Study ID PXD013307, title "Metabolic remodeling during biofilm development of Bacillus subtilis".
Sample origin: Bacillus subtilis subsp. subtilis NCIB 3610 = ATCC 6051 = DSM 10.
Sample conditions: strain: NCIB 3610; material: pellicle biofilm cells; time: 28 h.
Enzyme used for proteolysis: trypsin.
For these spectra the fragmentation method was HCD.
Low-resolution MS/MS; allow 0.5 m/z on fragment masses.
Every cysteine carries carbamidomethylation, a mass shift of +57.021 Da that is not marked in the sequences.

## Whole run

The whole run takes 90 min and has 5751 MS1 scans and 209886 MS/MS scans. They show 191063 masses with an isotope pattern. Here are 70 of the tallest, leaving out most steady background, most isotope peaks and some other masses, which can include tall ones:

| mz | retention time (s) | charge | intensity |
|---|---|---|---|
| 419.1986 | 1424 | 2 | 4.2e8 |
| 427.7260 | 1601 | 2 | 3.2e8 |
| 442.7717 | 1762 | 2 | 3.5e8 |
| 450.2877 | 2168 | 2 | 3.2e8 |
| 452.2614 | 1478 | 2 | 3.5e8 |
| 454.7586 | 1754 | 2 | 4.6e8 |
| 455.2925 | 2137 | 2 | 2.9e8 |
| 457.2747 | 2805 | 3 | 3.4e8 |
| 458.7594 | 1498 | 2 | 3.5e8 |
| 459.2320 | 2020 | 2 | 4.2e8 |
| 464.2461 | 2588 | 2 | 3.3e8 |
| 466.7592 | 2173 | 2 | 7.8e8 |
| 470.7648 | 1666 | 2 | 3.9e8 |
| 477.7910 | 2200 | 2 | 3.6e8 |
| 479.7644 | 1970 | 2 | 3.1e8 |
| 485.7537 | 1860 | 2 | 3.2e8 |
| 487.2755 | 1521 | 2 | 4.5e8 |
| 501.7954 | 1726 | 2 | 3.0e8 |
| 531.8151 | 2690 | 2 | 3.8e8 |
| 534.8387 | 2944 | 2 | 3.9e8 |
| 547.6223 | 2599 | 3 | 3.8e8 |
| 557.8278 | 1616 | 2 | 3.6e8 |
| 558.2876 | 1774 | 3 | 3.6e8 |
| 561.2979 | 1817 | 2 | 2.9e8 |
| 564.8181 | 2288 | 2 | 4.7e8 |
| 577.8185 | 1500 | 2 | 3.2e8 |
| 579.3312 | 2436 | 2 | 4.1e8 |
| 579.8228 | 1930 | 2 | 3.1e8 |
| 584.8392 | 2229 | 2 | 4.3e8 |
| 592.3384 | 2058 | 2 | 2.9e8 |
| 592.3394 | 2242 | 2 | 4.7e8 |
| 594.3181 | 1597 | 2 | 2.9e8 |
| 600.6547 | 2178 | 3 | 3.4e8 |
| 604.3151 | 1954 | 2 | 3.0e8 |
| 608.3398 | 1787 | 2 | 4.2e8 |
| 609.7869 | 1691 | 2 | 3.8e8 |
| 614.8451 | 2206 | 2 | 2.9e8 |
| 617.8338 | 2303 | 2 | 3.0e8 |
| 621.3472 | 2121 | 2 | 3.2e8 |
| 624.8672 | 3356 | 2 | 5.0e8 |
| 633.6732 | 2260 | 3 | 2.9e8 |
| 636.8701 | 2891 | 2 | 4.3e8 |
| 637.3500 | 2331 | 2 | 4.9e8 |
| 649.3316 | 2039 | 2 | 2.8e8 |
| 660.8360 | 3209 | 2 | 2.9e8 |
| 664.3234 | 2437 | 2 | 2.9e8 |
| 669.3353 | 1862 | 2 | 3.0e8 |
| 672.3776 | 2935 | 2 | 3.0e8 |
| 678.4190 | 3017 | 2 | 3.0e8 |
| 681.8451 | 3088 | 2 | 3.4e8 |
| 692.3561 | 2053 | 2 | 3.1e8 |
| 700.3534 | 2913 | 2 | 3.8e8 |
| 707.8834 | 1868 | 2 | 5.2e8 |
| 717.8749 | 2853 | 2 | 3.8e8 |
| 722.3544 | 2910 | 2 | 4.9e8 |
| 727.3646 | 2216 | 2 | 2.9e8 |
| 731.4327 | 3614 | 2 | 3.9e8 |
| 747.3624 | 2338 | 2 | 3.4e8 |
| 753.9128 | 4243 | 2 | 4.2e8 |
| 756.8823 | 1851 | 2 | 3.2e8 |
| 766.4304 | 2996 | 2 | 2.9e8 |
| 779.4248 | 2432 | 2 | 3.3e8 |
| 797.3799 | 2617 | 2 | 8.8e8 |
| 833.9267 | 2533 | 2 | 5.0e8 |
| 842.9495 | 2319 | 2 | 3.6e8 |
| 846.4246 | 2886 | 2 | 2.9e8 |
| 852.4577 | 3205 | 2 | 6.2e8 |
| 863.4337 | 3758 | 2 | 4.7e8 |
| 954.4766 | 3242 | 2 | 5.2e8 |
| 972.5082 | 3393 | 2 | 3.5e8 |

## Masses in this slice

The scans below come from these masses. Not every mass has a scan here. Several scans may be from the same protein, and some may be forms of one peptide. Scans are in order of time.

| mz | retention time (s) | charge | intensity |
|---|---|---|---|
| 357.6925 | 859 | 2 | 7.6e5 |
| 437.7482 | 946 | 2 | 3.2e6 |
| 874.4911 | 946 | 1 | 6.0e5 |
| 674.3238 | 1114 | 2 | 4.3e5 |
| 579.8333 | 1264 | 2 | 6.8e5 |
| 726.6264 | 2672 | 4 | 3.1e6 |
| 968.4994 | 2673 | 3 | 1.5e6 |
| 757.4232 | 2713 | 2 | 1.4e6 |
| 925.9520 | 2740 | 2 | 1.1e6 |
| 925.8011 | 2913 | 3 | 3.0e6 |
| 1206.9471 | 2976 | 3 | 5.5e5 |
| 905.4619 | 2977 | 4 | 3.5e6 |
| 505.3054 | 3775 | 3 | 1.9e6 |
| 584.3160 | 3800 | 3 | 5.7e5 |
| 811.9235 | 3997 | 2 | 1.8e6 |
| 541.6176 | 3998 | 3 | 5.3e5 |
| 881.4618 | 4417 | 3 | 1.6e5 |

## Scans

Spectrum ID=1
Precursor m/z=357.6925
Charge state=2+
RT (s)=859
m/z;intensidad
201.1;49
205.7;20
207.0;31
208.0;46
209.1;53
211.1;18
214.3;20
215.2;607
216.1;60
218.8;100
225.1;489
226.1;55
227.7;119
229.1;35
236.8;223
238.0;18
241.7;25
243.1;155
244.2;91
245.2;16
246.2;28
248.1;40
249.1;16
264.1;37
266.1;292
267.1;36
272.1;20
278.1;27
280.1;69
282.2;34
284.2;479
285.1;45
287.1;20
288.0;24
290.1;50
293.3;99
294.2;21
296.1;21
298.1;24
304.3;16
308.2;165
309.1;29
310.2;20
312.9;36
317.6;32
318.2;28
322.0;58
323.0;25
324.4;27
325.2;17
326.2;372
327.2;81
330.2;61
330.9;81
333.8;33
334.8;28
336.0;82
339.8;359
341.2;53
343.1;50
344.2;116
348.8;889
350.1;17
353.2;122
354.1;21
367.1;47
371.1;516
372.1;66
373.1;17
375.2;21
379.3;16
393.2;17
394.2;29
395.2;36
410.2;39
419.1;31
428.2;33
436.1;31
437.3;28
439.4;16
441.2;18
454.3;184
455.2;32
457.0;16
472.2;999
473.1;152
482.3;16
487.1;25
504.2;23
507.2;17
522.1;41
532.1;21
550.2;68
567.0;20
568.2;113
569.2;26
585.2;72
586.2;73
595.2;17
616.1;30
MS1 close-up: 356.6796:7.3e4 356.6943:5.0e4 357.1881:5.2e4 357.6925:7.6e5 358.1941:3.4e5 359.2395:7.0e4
Interpreted peaks: -
Putative peptide: not identified

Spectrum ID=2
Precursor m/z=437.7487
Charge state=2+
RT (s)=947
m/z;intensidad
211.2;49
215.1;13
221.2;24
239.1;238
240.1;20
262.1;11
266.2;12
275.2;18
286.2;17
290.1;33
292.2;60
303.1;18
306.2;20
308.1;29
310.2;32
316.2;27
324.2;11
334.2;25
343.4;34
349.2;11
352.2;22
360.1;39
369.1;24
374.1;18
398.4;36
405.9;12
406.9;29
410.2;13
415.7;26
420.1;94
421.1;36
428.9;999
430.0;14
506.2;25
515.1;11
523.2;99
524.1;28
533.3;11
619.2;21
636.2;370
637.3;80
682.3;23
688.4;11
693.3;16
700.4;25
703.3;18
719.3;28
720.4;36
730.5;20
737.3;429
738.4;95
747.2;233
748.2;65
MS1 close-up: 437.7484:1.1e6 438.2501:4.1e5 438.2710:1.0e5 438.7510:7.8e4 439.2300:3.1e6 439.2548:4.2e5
Interpreted peaks:
239.1 → b2
334.2 → b3-18
352.2 → b3
360.1 → y3
369.1 → y6^2+
428.9 → prec-18^2+
506.2 → y4-17
523.2 → y4
524.1 → y4 iso1
619.2 → y5-17
636.2 → y5
637.3 → y5 iso1
682.3 → b6-18
700.4 → b6
719.3 → y6-18
737.3 → y6
738.4 → y6 iso1
Putative peptide: HTLYGKR
Probability: 99%
From: Small ribosomal subunit protein uS17 (rpsQ, P12874)

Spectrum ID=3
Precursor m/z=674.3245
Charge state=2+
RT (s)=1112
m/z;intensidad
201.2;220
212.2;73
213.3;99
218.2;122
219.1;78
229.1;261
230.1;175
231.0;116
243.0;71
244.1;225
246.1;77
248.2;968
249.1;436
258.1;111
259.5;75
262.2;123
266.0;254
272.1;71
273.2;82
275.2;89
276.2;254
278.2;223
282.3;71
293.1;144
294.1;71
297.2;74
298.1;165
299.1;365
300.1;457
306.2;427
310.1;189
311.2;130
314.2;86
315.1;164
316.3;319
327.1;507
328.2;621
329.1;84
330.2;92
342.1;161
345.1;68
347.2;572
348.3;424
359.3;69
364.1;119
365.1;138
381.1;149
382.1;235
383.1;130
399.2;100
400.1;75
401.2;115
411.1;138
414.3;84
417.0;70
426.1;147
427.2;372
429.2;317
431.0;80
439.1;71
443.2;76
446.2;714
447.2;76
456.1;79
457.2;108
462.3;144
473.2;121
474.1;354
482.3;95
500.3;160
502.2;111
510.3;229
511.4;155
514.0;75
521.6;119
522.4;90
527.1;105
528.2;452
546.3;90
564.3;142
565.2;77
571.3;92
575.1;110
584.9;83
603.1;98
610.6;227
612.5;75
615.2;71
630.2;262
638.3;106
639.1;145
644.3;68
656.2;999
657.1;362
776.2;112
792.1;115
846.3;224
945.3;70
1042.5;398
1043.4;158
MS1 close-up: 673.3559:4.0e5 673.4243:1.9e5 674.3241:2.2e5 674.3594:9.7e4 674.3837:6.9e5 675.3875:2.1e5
Interpreted peaks:
278.2 → a3
306.2 → b3
502.2 → b5
603.1 → b6
630.2 → y5
846.3 → y7
945.3 → y8
1042.5 → y9
1043.4 → y9 iso1
Putative peptide: (-17.03)-QGHPVTDNQNVR
Probability: 90%
From: Catalase X (katX, P94377)

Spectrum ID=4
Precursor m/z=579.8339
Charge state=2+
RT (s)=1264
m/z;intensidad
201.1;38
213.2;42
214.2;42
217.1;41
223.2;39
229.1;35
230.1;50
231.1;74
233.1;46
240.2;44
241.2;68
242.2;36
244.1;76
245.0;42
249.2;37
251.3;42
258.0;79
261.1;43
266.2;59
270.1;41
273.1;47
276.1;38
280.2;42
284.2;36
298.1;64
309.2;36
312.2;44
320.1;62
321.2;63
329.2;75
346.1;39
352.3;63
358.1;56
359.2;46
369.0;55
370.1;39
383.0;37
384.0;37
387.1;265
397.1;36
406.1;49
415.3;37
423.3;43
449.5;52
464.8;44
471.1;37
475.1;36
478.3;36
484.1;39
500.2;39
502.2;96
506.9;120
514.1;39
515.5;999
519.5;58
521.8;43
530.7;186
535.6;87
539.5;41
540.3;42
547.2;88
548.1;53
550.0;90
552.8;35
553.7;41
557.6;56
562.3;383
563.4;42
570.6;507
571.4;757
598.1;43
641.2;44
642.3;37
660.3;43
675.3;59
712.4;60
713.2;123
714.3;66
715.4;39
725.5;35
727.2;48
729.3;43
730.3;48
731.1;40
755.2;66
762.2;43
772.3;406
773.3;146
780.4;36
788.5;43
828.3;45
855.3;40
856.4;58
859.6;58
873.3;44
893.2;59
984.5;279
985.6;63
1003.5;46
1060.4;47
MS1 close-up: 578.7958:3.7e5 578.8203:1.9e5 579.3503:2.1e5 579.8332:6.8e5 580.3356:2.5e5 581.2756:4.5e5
Interpreted peaks:
231.1 → b2
387.1 → b3
475.1 → y4
484.1 → b4
515.5 → y9^2+
562.3 → y5
563.4 → y5 iso1
570.6 → prec-18^2+
675.3 → y6
772.3 → y7
773.3 → y7 iso1
856.4 → b8
984.5 → b9
985.6 → b9 iso1
Putative peptide: ETRPLSATKR
Probability: 99%
From: Small ribosomal subunit protein uS17 (rpsQ, P12874)

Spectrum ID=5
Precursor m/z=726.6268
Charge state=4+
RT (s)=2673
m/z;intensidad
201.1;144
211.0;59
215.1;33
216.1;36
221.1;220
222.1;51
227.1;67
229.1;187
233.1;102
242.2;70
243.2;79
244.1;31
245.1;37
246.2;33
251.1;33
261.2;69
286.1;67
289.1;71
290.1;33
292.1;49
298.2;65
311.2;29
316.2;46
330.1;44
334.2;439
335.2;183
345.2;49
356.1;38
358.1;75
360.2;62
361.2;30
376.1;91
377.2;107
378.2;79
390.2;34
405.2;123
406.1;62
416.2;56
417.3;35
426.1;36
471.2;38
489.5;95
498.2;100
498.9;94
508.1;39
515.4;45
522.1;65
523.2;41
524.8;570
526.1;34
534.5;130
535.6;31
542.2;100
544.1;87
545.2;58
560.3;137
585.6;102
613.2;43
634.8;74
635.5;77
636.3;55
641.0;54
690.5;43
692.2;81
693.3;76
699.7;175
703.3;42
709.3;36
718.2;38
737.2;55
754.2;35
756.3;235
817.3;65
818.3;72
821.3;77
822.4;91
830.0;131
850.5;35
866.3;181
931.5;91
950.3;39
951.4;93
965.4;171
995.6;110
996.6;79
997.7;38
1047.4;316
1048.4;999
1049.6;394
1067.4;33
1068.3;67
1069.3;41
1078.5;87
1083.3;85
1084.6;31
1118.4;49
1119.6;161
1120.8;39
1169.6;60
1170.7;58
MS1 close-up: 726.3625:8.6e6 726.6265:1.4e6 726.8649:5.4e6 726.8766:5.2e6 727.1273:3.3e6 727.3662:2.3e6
Interpreted peaks:
201.1 → a2
229.1 → b2
330.1 → a3
358.1 → b3
542.2 → b10^2+ or y10^2+
544.1 → b5
585.6 → y11^2+
699.7 → y13^2+
756.3 → y14^2+
830.0 → y15^2+
951.4 → b9-18
995.6 → y9
996.6 → y9 iso1
1169.6 → y11
Putative peptide: LDEADPISQNYFLEVSSPGAERPLKK
Probability: 99%
From: Ribosome maturation factor RimP (rimP, P32726)

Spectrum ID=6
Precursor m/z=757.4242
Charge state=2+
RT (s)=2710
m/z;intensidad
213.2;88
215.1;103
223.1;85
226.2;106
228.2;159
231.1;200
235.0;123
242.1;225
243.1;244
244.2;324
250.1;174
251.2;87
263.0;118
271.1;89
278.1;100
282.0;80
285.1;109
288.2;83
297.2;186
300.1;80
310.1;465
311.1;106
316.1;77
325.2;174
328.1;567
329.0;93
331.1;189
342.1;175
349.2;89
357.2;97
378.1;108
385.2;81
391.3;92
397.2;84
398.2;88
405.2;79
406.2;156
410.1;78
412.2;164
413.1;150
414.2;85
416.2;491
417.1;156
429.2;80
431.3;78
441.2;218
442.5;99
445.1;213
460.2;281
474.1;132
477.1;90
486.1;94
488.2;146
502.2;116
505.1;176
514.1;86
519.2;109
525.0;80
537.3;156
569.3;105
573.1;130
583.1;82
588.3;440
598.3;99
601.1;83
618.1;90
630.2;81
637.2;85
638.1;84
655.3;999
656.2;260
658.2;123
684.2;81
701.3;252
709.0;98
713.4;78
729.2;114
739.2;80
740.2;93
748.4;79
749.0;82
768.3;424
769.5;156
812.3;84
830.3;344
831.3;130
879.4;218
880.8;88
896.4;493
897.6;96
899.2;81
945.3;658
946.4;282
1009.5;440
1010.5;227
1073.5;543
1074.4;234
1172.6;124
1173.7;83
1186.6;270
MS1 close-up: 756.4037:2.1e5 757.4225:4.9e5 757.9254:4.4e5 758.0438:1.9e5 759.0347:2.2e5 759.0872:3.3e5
Interpreted peaks:
244.2 → y2
331.1 → y3
342.1 → b4
445.1 → y4
488.2 → b5-17
505.1 → b5
618.1 → b6
655.3 → y6
656.2 → y6 iso1
748.4 → prec-18^2+
768.3 → y7
769.5 → y7 iso1
879.4 → y8-17
896.4 → y8
897.6 → y8 iso1
1009.5 → y9
1010.5 → y9 iso1
1172.6 → y10
1173.7 → y10 iso1
Putative peptide: VGANYLQLPINSPK
Probability: 99%
From: Catalase X (katX, P94377)

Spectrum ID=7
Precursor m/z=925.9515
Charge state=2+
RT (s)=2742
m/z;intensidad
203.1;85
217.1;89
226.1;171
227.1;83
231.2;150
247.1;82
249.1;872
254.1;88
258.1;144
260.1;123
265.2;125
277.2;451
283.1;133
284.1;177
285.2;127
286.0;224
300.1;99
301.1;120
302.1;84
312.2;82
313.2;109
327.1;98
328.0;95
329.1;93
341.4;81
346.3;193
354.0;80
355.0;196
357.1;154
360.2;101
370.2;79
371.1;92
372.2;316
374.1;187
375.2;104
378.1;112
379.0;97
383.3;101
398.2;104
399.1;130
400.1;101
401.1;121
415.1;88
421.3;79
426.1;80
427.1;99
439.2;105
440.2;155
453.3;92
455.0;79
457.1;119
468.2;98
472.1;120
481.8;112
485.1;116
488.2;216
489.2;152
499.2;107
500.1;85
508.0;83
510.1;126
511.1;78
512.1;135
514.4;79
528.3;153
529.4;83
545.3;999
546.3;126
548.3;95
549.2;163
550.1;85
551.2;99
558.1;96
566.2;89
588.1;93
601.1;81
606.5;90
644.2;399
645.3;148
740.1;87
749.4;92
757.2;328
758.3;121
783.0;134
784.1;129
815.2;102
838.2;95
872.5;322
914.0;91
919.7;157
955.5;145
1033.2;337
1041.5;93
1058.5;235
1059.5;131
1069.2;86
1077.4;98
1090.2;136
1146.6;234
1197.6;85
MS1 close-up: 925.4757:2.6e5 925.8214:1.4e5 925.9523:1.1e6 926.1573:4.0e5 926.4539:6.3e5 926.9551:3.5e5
Interpreted peaks:
249.1 → a2
260.1 → y2
277.2 → b2
357.1 → y3-17
360.2 → b3-18
374.1 → y3
378.1 → b3
488.2 → y4
528.3 → y5-17
545.3 → y5
546.3 → y5 iso1
644.2 → y6
645.3 → y6 iso1
757.2 → y7
758.3 → y7 iso1
872.5 → y8
1041.5 → y9-17
1058.5 → y9
1059.5 → y9 iso1
1077.4 → b9-17
Putative peptide: LYTEDGNWDLVGNNLK
Probability: 99%
From: Catalase X (katX, P94377)

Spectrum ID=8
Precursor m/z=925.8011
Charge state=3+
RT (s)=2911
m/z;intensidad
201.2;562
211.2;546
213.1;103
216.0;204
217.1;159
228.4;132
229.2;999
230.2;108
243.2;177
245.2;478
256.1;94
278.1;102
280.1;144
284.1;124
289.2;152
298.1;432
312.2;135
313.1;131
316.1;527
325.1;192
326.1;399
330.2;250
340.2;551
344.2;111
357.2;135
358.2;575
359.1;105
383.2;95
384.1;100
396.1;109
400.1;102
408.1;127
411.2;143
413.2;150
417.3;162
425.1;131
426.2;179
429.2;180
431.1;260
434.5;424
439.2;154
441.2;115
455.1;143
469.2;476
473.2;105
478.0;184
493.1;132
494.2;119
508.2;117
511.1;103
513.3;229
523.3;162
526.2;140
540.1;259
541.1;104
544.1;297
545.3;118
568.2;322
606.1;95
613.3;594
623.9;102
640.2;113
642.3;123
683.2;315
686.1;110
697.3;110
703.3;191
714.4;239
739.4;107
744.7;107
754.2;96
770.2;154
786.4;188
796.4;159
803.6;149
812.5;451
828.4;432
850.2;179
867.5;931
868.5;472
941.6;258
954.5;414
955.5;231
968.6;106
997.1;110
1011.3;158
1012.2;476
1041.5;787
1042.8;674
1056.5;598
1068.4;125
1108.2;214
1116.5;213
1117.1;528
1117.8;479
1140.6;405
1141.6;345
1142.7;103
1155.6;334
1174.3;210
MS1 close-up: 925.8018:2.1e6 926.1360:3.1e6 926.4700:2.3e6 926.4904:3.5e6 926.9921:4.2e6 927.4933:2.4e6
Compared with scan 5, the neutral mass is about 128.10 Da lighter. The peaks in common include that scan's b2, b3 and b5. Shifted by that mass: that scan's y9 to 867.5 (y8 here), y11 to 1041.5 (y10 here).
Interpreted peaks:
201.2 → a2
229.2 → b2
357.2 → y3
358.2 → b3
359.1 → b3 iso1
411.2 → b4-18
429.2 → b4
513.3 → y4
526.2 → b5-18
544.1 → b5
545.3 → b5 iso1
642.3 → y5
697.3 → b12^2+
867.5 → y8
868.5 → y8 iso1
954.5 → y9
955.5 → y9 iso1
1041.5 → y10
1117.1 → y20^2+
1140.6 → y11
1141.6 → y11 iso1
1174.3 → y21^2+
Putative peptide: LDEADPISQNYFLEVSSPGAERPLK
Probability: 99%
From: Ribosome maturation factor RimP (rimP, P32726)

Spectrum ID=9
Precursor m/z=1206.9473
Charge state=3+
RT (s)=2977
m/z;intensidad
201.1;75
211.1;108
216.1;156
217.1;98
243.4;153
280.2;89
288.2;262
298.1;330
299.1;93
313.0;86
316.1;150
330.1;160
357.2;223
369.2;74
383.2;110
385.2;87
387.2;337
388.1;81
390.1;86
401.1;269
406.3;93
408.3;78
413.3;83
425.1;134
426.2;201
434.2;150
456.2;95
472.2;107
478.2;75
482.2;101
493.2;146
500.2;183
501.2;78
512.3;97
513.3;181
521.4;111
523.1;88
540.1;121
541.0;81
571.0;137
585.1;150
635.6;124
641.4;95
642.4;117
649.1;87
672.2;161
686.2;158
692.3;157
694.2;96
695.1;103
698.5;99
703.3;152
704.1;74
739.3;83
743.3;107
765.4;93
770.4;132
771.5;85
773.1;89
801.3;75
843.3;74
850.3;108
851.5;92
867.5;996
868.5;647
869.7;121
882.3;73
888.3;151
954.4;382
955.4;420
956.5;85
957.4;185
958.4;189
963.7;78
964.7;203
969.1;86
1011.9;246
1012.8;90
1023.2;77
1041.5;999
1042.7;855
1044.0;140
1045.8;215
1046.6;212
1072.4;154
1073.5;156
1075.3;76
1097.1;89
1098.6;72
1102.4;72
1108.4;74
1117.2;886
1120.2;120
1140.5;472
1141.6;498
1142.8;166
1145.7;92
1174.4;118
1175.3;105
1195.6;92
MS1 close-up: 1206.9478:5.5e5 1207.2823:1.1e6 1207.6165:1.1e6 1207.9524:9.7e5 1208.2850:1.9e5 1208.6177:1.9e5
Relative to scan 8, the neutral mass is about 843.44 Da heavier. The peaks in common include scan 8's y3, y4, y5, y8, y9, y10 and y11. Moved by the same mass: scan 8's b2 to 1072.4 (b10 here).
Interpreted peaks:
298.1 → b3-18
316.1 → b3
357.2 → y3
369.2 → b4-18
387.2 → b4
388.1 → b4 iso1
472.2 → a5
478.2 → y9^2+
482.2 → b5-18
500.2 → b5
501.2 → b5 iso1
513.3 → y4
521.4 → y10^2+
642.4 → y5
694.2 → b13^2+
770.4 → y7
771.5 → y7 iso1
843.3 → b16^2+
867.5 → y8
868.5 → y8 iso1
954.4 → y9
957.4 → b9
1041.5 → y10
1072.4 → b10
1140.5 → y11
Putative peptide: VSEALSEKLDEADPISQNYFLEVSSPGAERPLK
Probability: 99%
From: Ribosome maturation factor RimP (rimP, P32726)

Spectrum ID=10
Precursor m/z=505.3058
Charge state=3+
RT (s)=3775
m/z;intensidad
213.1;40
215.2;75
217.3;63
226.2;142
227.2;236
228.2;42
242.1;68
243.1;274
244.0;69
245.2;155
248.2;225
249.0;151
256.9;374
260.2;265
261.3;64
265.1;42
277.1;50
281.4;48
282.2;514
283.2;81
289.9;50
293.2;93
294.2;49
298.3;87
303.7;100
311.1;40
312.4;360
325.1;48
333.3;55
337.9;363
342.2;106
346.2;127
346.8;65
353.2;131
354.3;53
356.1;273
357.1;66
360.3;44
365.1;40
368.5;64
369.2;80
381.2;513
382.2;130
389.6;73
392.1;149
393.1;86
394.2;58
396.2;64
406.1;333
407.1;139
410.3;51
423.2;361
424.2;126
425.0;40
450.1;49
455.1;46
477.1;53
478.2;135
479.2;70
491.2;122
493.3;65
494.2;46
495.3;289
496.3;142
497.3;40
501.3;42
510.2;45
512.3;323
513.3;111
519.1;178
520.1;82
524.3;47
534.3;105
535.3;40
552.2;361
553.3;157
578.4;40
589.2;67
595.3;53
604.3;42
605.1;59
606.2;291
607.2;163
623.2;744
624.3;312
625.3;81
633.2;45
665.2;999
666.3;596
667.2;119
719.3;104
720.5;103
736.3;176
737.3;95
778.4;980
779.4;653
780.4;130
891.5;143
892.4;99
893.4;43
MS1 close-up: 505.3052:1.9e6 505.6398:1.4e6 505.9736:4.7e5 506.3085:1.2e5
Interpreted peaks: -
Putative peptide: no peptide assigned

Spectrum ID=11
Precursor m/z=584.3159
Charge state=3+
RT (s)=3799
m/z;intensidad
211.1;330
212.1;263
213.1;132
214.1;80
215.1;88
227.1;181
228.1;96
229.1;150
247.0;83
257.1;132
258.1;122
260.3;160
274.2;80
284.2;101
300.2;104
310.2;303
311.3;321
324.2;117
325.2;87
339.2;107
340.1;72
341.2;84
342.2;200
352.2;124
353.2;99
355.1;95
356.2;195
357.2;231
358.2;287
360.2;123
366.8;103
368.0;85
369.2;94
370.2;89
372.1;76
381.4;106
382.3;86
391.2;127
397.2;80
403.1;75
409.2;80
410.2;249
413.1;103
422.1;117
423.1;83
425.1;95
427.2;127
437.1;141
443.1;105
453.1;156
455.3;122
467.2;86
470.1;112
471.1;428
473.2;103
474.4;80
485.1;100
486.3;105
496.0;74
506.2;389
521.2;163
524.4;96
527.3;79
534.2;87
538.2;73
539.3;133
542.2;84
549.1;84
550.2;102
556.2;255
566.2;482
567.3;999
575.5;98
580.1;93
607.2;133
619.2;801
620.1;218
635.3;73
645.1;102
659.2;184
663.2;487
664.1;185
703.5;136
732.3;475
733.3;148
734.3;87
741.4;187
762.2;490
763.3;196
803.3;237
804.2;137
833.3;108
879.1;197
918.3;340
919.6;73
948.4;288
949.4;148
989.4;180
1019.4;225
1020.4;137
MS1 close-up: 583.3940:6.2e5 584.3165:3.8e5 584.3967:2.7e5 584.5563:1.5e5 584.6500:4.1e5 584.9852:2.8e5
Interpreted peaks:
310.2 → y5^2+
391.2 → y3
506.2 → y4
534.2 → b4
567.3 → b10^2+
619.2 → y5
620.1 → y5 iso1
635.3 → a5
663.2 → b5
664.1 → b5 iso1
732.3 → y6
733.3 → y6 iso1
762.2 → b6
763.3 → b6 iso1
803.3 → y7
804.2 → y7 iso1
833.3 → b7
918.3 → y8
989.4 → y9
1019.4 → b9
1020.4 → b9 iso1
Putative peptide: KIYEEVADALLDMIK
Probability: 99%
From: GntR-type transcriptional regulator (lutR, A0A060A016)

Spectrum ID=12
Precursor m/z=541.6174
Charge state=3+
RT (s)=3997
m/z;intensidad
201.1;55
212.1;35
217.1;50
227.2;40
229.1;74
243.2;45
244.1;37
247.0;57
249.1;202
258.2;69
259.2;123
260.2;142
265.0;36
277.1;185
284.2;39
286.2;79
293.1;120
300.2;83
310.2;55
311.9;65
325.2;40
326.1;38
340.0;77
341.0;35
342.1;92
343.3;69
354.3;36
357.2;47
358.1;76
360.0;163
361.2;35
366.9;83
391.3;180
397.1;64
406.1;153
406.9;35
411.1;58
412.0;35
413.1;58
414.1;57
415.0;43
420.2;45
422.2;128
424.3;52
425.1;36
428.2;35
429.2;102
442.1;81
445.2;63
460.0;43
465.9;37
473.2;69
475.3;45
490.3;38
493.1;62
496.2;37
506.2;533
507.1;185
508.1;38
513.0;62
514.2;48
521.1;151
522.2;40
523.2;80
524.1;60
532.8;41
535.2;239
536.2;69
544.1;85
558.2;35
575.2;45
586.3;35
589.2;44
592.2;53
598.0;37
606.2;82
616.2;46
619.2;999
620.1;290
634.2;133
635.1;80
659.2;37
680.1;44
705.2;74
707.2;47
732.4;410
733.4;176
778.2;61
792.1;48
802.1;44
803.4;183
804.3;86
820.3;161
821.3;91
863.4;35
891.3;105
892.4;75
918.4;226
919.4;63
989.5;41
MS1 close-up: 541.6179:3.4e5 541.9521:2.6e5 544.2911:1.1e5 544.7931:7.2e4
Against scan 11, this peptide measures about 128.10 Da lighter. Shared peaks include scan 11's y3, y4, y5, y6, y7, y8 and y9. Moved by the same mass: scan 11's b4 to 406.1 (b3 here), b5 to 535.2 (b4 here), b6 to 634.2 (b5 here), b9 to 891.3 (b8 here).
Interpreted peaks:
243.2 → y2-17
249.1 → a2
260.2 → y2
277.1 → b2
366.9 → y6^2+
391.3 → y3
406.1 → b3
506.2 → y4
507.1 → y4 iso1
535.2 → b4
536.2 → b4 iso1
606.2 → a5
619.2 → y5
620.1 → y5 iso1
634.2 → b5
732.4 → y6
733.4 → y6 iso1
803.4 → y7
804.3 → y7 iso1
820.3 → b7
821.3 → b7 iso1
891.3 → b8
892.4 → b8 iso1
918.4 → y8
919.4 → y8 iso1
989.5 → y9
Putative peptide: IYEEVADALLDMIK
Probability: 99%
From: GntR-type transcriptional regulator (lutR, A0A060A016)

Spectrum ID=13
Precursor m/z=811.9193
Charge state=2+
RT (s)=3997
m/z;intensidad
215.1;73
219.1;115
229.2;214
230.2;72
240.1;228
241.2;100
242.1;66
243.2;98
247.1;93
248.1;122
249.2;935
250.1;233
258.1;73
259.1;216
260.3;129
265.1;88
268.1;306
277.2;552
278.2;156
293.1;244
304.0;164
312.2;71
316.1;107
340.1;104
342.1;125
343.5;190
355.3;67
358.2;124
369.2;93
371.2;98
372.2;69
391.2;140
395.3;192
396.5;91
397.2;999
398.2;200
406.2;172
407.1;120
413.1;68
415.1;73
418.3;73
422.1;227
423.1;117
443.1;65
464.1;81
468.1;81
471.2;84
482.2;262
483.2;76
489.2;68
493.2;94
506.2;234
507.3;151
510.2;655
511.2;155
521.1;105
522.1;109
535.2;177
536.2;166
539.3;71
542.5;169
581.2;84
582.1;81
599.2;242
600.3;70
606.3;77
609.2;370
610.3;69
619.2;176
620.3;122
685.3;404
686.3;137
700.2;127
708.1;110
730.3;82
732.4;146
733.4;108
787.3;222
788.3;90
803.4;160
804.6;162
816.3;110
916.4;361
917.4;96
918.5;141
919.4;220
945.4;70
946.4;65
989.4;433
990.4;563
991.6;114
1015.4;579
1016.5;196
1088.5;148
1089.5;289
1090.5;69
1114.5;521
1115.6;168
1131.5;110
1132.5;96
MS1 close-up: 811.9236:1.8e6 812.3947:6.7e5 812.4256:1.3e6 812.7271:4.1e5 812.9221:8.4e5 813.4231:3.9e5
Same neutral mass as scan 12, in a different charge state and at about the same time. The peaks in common include that scan's b3, b4, y3, y4, y5, y6, y8 and y9.
Interpreted peaks:
249.2 → a2
259.1 → b2-18
277.2 → b2
391.2 → y3
406.2 → b3
489.2 → y4-17
506.2 → y4
535.2 → b4
606.3 → a5
609.2 → y11^2+
619.2 → y5
732.4 → y6
918.5 → y8
989.4 → y9
1088.5 → y10
Putative peptide: IYEEVADALLDMIK
Probability: 99%
From: GntR-type transcriptional regulator (lutR, A0A060A016)

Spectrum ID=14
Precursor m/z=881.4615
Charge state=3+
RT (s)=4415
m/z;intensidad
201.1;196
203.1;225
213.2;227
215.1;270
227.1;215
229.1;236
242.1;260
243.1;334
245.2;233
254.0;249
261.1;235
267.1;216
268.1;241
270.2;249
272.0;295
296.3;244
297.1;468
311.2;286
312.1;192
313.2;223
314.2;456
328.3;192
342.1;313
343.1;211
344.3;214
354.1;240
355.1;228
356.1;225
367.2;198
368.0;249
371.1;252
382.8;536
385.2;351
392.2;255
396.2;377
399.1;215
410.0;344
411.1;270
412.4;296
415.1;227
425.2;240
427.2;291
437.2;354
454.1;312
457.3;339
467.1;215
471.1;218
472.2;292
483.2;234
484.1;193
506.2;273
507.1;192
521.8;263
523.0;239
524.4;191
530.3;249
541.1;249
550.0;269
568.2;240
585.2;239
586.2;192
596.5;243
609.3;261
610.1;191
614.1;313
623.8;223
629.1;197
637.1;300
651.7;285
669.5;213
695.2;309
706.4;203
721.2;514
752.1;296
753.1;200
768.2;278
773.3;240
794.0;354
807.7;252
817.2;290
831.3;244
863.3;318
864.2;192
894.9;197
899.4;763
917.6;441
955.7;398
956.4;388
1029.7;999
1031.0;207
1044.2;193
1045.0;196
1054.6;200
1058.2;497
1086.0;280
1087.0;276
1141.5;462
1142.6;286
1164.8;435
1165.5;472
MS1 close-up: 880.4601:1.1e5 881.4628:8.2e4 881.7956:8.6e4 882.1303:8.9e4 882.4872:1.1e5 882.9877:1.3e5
Interpreted peaks:
270.2 → y2-18
314.2 → b3
371.1 → b4
472.2 → b5 or y4
568.2 → b6-17
585.2 → b6
695.2 → b13^2+
721.2 → y13^2+
863.3 → b16^2+
899.4 → y16^2+
917.6 → y8
956.4 → y17^2+
1029.7 → y18^2+
1054.6 → y9
1086.0 → b20^2+ or y19^2+
1141.5 → y10
1142.6 → y10 iso1
1165.5 → y21^2+
Putative peptide: ANQGTLFLDEIGEISHSMQVALLR
Probability: 99%
From: Acetoin dehydrogenase operon transcriptional activator AcoR (acoR, O31551)

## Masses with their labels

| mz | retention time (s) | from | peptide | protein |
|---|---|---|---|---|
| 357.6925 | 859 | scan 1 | unknown | - |
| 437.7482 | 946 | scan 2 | HTLYGKR | rpsQ |
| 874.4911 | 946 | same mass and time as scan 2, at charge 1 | HTLYGKR | rpsQ |
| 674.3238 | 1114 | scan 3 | (-17.03)-QGHPVTDNQNVR | katX |
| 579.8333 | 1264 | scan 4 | ETRPLSATKR | rpsQ |
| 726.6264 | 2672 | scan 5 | LDEADPISQNYFLEVSSPGAERPLKK | rimP |
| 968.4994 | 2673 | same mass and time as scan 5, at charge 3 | LDEADPISQNYFLEVSSPGAERPLKK | rimP |
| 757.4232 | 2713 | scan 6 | VGANYLQLPINSPK | katX |
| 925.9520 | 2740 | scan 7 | LYTEDGNWDLVGNNLK | katX |
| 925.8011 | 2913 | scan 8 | LDEADPISQNYFLEVSSPGAERPLK | rimP |
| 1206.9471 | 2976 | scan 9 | VSEALSEKLDEADPISQNYFLEVSSPGAERPLK | rimP |
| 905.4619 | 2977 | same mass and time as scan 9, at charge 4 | VSEALSEKLDEADPISQNYFLEVSSPGAERPLK | rimP |
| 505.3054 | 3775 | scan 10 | unknown | - |
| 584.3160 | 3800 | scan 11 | KIYEEVADALLDMIK | lutR |
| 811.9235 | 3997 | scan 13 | IYEEVADALLDMIK | lutR |
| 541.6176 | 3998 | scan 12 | IYEEVADALLDMIK | lutR |
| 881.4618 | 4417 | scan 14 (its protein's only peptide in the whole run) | ANQGTLFLDEIGEISHSMQVALLR | acoR (rests on one peptide) |

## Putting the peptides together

- Scans 2 and 4: 2 peptides of Small ribosomal subunit protein uS17 (rpsQ, P12874). These scans cover residues 33-39 and 65-74 of its 87 residues.
- Scans 3, 6 and 7: 3 peptides of Catalase X (katX, P94377). These scans cover residues 39-50, 149-164 and 379-392 of its 547 residues.
- Scans 5, 8 and 9: 3 peptides of Ribosome maturation factor RimP (rimP, P32726). These scans cover residues 56-89 of its 156 residues.
- Scans 11, 12 and 13: 2 peptides of GntR-type transcriptional regulator (lutR, A0A060A016). These scans cover residues 10-24 of its 240 residues.